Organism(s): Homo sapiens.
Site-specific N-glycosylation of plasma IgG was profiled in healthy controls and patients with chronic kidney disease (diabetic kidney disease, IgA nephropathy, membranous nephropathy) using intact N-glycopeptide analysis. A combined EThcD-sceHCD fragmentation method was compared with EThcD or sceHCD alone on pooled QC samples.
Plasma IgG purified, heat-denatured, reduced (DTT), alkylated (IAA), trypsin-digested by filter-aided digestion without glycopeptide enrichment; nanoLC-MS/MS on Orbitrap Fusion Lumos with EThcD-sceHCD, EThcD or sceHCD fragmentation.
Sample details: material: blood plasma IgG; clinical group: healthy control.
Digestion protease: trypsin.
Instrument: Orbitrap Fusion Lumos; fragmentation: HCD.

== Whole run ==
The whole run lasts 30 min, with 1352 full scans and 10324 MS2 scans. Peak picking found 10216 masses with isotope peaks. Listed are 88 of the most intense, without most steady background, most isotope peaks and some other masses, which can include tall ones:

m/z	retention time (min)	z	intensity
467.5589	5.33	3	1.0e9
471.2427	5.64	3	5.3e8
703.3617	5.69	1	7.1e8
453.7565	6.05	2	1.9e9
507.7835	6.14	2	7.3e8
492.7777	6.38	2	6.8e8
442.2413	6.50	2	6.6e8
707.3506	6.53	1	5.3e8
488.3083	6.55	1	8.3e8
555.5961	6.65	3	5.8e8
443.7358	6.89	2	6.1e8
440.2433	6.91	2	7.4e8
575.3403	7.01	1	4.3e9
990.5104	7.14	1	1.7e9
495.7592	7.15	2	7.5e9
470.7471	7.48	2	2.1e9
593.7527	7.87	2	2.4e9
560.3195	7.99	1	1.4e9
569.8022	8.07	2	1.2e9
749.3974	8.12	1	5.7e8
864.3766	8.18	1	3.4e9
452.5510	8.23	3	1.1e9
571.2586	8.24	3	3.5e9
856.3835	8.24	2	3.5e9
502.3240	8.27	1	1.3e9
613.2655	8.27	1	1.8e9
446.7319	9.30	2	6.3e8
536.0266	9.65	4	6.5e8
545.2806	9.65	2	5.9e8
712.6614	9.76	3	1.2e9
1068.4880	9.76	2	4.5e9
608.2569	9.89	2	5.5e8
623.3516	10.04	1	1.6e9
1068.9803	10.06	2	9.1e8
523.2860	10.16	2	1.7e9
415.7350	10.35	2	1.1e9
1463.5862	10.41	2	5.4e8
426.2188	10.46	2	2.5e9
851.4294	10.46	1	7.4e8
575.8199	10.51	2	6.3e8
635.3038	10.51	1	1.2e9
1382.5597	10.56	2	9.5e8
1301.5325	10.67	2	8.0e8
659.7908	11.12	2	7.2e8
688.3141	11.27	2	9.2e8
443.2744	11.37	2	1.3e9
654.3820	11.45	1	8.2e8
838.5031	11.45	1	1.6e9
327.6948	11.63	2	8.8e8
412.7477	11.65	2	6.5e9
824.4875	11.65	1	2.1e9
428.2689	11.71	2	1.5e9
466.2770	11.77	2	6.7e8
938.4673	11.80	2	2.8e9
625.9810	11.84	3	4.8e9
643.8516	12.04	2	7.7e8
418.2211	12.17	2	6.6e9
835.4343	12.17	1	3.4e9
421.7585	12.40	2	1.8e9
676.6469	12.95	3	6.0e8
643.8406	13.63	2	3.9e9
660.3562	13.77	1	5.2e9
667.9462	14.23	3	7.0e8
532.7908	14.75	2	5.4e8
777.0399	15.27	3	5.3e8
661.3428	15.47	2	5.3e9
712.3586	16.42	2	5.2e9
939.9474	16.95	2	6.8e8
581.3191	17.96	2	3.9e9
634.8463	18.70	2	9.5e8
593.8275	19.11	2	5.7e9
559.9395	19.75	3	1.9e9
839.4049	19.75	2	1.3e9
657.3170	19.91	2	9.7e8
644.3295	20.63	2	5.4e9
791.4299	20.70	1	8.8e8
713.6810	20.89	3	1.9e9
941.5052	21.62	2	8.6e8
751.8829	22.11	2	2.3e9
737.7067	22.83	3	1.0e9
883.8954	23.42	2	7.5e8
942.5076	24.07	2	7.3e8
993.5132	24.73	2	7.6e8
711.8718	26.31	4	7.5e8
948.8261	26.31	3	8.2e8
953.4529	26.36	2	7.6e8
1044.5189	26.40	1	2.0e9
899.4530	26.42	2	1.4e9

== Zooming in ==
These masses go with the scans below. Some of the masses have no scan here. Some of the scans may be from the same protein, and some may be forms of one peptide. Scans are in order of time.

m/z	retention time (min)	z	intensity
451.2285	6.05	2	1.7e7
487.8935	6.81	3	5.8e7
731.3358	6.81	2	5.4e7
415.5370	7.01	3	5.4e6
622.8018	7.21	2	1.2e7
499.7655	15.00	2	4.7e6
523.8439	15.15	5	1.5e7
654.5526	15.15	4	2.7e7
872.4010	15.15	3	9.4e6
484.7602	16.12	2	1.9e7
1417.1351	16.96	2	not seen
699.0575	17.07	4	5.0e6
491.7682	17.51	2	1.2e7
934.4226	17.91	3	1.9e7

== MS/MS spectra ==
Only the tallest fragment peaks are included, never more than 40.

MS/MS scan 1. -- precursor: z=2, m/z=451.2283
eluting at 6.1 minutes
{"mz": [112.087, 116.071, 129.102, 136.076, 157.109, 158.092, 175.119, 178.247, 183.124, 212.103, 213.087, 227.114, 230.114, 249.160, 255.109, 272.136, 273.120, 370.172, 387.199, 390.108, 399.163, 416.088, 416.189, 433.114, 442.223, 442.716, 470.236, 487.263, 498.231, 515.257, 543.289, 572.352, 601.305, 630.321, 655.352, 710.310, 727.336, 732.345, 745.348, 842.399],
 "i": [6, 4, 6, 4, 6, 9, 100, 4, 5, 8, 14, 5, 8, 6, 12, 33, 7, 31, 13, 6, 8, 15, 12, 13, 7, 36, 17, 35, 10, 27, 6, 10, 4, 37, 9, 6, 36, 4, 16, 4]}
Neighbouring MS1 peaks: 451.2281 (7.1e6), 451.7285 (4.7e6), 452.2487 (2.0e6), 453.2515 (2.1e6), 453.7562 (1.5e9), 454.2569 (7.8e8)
Proposed peptides:
#1 RDSGVPDR [near certain]
Source protein: Immunoglobulin kappa variable 2-30 (IGKV2-30, P06310)
Marked peaks: 112.087: Imm-R-NH3; 157.109: y1-H2O; 158.092: y1-NH3; 175.119: y1; 213.087: internal-PD; 255.109: b2-NH3; 272.136: b2; 273.120: y2-NH3; 370.172: y3-NH3; 387.199: y3; 399.163: b4-NH3; 416.189: b4; 442.223: prec-H2O^2; 442.716: prec-NH3^2; 487.263: a5; 498.231: b5-NH3; 515.257: b5; 543.289: y5; 630.321: y6; 710.310: b7-NH3; 727.336: b7; 745.348: y7

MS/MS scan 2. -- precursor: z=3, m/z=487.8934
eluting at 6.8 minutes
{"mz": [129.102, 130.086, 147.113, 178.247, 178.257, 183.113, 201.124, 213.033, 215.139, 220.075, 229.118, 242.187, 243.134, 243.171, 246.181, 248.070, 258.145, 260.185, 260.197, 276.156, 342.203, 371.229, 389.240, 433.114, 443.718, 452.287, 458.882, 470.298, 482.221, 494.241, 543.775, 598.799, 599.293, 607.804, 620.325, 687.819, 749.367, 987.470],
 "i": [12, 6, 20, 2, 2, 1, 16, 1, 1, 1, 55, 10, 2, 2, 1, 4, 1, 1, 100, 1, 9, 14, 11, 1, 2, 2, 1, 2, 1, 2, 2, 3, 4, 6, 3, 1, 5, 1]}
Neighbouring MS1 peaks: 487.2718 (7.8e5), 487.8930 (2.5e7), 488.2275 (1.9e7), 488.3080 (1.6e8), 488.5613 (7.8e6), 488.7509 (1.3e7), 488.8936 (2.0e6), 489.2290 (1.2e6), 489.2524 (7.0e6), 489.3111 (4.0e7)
Proposed peptides:
#1 SC[+57.0215]QVTHEGSTVEK [near certain]
Source protein: Immunoglobulin lambda-1 light chain (P0DOX8) (or a close relative)
Marked peaks: 129.102: y1-H2O; 130.086: y1-NH3; 147.113: y1; 220.075: a2; 248.070: b2; 258.145: y2-H2O; 276.156: y2; 443.718: y8^2; 458.882: y12^3; 482.221: prec-NH3^3; 494.241: y9^2; 543.775: y10^2; 598.799: y11-H2O^2; 599.293: y11-NH3^2; 607.804: y11^2; 620.325: y6; 687.819: y12^2; 749.367: y7; 987.470: y9

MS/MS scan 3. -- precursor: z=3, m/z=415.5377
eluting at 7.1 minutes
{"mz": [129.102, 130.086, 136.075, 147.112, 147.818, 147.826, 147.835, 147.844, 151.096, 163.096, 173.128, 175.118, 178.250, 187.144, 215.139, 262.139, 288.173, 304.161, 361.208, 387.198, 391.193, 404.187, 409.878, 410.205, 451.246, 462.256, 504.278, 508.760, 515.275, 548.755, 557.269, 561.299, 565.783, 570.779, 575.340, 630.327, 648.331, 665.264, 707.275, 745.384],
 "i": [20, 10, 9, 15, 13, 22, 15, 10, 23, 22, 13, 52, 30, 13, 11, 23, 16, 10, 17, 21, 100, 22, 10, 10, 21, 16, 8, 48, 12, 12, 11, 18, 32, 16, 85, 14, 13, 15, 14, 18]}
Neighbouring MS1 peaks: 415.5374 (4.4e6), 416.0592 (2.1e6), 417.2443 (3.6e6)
Proposed peptides:
#1 NNN[+0.9840]RPSGISER [very likely]
Source protein: Immunoglobulin lambda variable 10-54 (IGLV10-54, A0A075B6I4)
Marked peaks: 175.118: y1; 304.161: y2; 391.193: y3; 451.246: y8^2; 504.278: y4; 508.760: y9^2; 557.269: y10-NH3^2; 561.299: y5; 565.783: y10^2; 630.327: y6-H2O; 648.331: y6; 745.384: y7

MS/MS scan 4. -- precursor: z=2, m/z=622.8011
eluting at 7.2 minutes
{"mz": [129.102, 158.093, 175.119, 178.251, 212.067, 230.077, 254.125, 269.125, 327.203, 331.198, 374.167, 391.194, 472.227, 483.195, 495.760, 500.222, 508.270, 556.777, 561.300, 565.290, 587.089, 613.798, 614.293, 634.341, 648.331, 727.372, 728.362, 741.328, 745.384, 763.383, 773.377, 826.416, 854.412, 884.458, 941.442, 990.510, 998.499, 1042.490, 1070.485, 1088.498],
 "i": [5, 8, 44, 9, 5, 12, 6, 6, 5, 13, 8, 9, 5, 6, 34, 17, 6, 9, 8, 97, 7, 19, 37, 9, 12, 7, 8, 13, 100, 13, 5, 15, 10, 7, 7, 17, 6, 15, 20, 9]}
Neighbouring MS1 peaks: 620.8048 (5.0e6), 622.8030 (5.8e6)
The same neutral mass as scan 3, at another charge and at about the same time. A modification may sit on another residue here, which would move the fragments between the two sites. The peaks in common include that scan's y1, y3, y5, y6 and y7.
Proposed peptides:
#1 N[+0.9840]NNRPSGISER [very likely]
Source protein: Immunoglobulin lambda variable 10-54 (IGLV10-54, A0A075B6I4)
Marked peaks: 158.093: y1-NH3; 175.119: y1; 212.067: b2-H2O; 230.077: b2; 374.167: y3-NH3; 391.194: y3; 472.227: a4; 483.195: b4-NH3; 500.222: b4; 508.270: y9^2; 556.777: y10-NH3^2; 561.300: y5; 565.290: y10^2; 613.798: prec-H2O^2; 614.293: prec-NH3^2; 648.331: y6; 727.372: y7-H2O; 728.362: y7-NH3; 741.328: b7; 745.384: y7; 826.416: a8; 854.412: b8; 884.458: y8-NH3; 941.442: b9; 998.499: y9-NH3; 1042.490: a10; 1070.485: b10

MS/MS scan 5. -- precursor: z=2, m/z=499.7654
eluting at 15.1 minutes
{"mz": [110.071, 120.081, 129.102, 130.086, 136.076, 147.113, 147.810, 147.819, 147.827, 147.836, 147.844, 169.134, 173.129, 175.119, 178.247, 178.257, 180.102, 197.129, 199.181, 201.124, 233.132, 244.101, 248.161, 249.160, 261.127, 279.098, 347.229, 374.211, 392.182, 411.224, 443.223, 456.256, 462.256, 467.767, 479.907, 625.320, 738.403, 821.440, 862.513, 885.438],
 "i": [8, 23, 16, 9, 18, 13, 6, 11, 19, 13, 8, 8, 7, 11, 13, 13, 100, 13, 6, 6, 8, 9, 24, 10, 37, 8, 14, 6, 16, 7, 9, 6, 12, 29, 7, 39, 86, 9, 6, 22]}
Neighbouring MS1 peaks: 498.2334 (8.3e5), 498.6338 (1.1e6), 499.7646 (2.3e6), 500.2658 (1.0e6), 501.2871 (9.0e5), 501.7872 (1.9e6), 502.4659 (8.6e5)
Proposed peptides: unidentified

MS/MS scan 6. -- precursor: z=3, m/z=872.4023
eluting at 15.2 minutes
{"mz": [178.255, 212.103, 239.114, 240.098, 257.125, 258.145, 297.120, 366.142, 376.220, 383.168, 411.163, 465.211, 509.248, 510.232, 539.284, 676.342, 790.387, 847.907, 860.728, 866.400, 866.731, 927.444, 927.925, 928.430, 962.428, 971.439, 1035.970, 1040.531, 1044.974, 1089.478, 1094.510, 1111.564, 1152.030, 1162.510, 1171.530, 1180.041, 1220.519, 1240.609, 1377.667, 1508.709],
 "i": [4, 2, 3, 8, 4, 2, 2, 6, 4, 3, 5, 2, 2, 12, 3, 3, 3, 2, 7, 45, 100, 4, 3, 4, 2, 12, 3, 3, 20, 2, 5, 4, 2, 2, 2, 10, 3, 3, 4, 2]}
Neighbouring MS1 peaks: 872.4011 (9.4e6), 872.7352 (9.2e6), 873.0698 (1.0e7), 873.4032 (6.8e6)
Proposed peptides:
#1 QQGNVFSC[+57.0215]SVMHEALHNHYTQK [near certain]
Source protein: Immunoglobulin gamma-1 heavy chain (P0DOX5) (or a close relative)
Marked peaks: 239.114: b2-H2O; 240.098: b2-NH3; 257.125: b2; 258.145: y2-NH3; 297.120: b3-NH3; 376.220: y3; 411.163: b4-NH3; 509.248: b5-H2O; 510.232: b5-NH3; 539.284: y4; 676.342: y5; 790.387: y6; 847.907: y14^2; 866.400: prec-H2O^3; 866.731: prec-NH3^3; 927.444: y7; 927.925: y15^2; 928.430: y15^2 isotope; 962.428: y16-H2O^2; 971.439: y16^2; 1035.970: y17-H2O^2; 1040.531: y8; 1044.974: y17^2; 1089.478: b10-H2O; 1094.510: y18^2; 1111.564: y9; 1162.510: b20-NH3^2; 1171.530: y20-NH3^2; 1180.041: y20^2; 1220.519: b11-H2O; 1240.609: y10; 1377.667: y11; 1508.709: y12

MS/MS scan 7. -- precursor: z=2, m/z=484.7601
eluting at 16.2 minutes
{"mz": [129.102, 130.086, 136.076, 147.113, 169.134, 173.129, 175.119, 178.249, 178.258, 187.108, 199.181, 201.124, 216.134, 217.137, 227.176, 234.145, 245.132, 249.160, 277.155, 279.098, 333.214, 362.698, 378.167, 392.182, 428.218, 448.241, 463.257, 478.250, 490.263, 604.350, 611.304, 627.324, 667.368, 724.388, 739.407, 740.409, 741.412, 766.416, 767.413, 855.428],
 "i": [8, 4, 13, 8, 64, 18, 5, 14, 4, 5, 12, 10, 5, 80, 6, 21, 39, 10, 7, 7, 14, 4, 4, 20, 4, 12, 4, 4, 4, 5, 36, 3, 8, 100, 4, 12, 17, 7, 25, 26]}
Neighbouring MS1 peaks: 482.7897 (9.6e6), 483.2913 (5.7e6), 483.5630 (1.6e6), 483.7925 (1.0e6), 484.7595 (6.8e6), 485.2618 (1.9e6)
Proposed peptides:
#1 LMIYDVSK [near certain]
Source protein: Immunoglobulin lambda variable 2-11 (IGLV2-11, P01706)
Marked peaks: 129.102: y1-H2O; 130.086: y1-NH3; 136.076: Imm-Y; 147.113: y1; 187.108: internal-VS; 216.134: y2-H2O; 217.137: a2; 234.145: y2; 245.132: b2; 249.160: internal-IY-CO; 277.155: internal-IY; 279.098: internal-YD; 333.214: y3; 362.698: y6^2; 378.167: internal-YDV; 392.182: internal-IYD; 428.218: y7^2; 448.241: y4; 611.304: y5; 724.388: y6; 855.428: y7

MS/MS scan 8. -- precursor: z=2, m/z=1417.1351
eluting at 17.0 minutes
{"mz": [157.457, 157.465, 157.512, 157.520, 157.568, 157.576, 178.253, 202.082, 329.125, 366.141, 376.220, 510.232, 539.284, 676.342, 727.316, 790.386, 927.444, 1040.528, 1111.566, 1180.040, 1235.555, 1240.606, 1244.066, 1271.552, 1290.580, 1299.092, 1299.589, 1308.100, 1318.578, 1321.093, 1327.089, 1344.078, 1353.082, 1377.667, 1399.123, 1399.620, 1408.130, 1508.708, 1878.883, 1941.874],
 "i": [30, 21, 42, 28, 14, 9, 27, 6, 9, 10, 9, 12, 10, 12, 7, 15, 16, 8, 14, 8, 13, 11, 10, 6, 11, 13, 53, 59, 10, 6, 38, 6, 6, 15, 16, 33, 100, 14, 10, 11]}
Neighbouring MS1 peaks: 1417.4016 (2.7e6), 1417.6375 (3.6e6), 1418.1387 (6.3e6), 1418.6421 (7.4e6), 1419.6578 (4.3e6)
Against scan 6, the neutral mass is about 218.07 Da heavier. Recurring here: scan 6's y6, y7, y8, y9, y10, y11, y12 and y20^2.
Proposed peptides:
#1 W[+31.9898]QQGNVFSC[+57.0215]SVMHEALHNHYTQK [very likely]
Source protein: Immunoglobulin gamma-1 heavy chain (P0DOX5) (or a close relative)
Marked peaks: 329.125: b2-H2O; 376.220: y3; 539.284: y4; 676.342: y5; 727.316: b6-H2O; 790.386: y6; 927.444: y7; 1040.528: y8; 1111.566: y9; 1180.040: y20^2; 1235.555: y21-NH3^2; 1240.606: y10; 1244.066: y21^2; 1299.092: y22-H2O^2; 1299.589: y22-NH3^2; 1308.100: y22^2; 1344.078: b22^2; 1377.667: y11; 1408.130: prec-H2O^2; 1508.708: y12; 1941.874: y16

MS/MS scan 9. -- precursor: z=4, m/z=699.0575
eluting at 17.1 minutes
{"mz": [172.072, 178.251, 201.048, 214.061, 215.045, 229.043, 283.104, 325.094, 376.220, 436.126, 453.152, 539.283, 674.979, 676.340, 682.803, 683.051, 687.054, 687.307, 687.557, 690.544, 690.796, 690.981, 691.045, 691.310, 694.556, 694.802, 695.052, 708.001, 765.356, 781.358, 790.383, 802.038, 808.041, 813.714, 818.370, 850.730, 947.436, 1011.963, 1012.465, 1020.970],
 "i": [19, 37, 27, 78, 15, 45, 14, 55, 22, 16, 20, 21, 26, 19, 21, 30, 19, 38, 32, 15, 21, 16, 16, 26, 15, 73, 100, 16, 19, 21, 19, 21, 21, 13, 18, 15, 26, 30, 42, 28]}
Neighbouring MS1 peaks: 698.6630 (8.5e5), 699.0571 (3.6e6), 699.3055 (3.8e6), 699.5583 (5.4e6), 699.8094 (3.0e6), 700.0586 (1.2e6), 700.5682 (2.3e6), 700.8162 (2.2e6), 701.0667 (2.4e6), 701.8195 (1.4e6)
Proposed peptides:
#1 WQEGNVFSC[+47.9847]SVMHEALHNHYTQK [long shot]
Source protein: Immunoglobulin heavy constant gamma 4 (IGHG4, P01861), if the peptide is right
Marked peaks: 376.220: y3; 539.283: y4; 676.340: y5; 694.556: prec-H2O^4; 694.802: prec-NH3^4; 695.052: prec-NH3^4 isotope; 790.383: y6

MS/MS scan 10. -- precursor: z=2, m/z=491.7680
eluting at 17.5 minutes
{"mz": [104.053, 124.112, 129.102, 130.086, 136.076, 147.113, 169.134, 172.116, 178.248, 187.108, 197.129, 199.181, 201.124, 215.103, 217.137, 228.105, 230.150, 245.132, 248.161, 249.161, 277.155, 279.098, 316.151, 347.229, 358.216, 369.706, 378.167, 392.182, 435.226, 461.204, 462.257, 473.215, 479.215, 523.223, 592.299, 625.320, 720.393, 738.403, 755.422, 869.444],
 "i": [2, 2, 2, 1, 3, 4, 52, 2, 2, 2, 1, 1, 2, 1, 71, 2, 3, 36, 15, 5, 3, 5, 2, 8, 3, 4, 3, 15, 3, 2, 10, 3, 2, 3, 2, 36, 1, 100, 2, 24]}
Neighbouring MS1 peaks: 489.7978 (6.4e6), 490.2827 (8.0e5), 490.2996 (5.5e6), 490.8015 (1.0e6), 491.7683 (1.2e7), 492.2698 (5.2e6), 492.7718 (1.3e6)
Proposed peptides: unidentified

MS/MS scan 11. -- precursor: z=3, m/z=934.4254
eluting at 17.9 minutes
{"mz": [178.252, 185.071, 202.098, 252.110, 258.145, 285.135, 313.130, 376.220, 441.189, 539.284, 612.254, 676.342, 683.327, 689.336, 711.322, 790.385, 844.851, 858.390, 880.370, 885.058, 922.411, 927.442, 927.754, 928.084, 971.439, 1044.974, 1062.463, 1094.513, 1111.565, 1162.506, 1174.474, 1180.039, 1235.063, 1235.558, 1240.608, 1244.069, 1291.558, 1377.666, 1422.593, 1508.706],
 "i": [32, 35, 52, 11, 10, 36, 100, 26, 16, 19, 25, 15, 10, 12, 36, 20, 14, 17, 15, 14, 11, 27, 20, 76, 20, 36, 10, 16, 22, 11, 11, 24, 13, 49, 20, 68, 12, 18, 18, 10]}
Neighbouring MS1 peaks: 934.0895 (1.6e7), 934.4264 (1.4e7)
Relative to scan 8, this peptide measures about 32.00 Da lighter. Recurring here: that scan's y6, y7, y9, y10, y11, y12, y20^2 and y21^2.
Proposed peptides:
#1 WQQGNVFSC[+57.0215]SVMHEALHNHYTQK [near certain]
Source protein: Immunoglobulin gamma-1 heavy chain (P0DOX5) (or a close relative)
Marked peaks: 252.110: internal-HN; 258.145: y2-NH3; 376.220: y3; 539.284: y4; 676.342: y5; 689.336: y11^2; 790.385: y6; 927.442: y7; 971.439: y16^2; 1044.974: y17^2; 1094.513: y18^2; 1111.565: y9; 1180.039: y20^2; 1235.063: y21-H2O^2; 1235.558: y21-NH3^2; 1240.608: y10; 1244.069: y21^2; 1377.666: y11; 1508.706: y12

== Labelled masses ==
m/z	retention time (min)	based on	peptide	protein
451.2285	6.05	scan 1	RDSGVPDR	IGKV2-30
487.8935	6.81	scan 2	SC[+57.0215]QVTHEGSTVEK	Immunoglobulin lambda-1 light chain (P0DOX8) (or a close relative)
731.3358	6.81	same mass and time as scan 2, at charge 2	SC[+57.0215]QVTHEGSTVEK	Immunoglobulin lambda-1 light chain (P0DOX8) (or a close relative)
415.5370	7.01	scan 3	NNN[+0.9840]RPSGISER	IGLV10-54
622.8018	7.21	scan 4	N[+0.9840]NNRPSGISER	IGLV10-54
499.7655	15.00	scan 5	unknown	-
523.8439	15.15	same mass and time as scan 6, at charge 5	QQGNVFSC[+57.0215]SVMHEALHNHYTQK	Immunoglobulin gamma-1 heavy chain (P0DOX5) (or a close relative)
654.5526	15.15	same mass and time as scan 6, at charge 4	QQGNVFSC[+57.0215]SVMHEALHNHYTQK	Immunoglobulin gamma-1 heavy chain (P0DOX5) (or a close relative)
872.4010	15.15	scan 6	QQGNVFSC[+57.0215]SVMHEALHNHYTQK	Immunoglobulin gamma-1 heavy chain (P0DOX5) (or a close relative)
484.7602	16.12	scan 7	LMIYDVSK	IGLV2-11
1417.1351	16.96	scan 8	W[+31.9898]QQGNVFSC[+57.0215]SVMHEALHNHYTQK	Immunoglobulin gamma-1 heavy chain (P0DOX5) (or a close relative)
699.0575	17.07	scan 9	WQEGNVFSC[+47.9847]SVMHEALHNHYTQK (only a guess)	IGHG4, if the peptide is right
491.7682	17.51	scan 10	unknown	-
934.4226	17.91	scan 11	WQQGNVFSC[+57.0215]SVMHEALHNHYTQK	Immunoglobulin gamma-1 heavy chain (P0DOX5) (or a close relative)

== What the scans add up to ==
- Scans 6, 8 and 11: 2 peptides of Immunoglobulin gamma-1 heavy chain (P0DOX5). These scans cover residues 419-441 of its 449 residues. Each could also come from a close relative.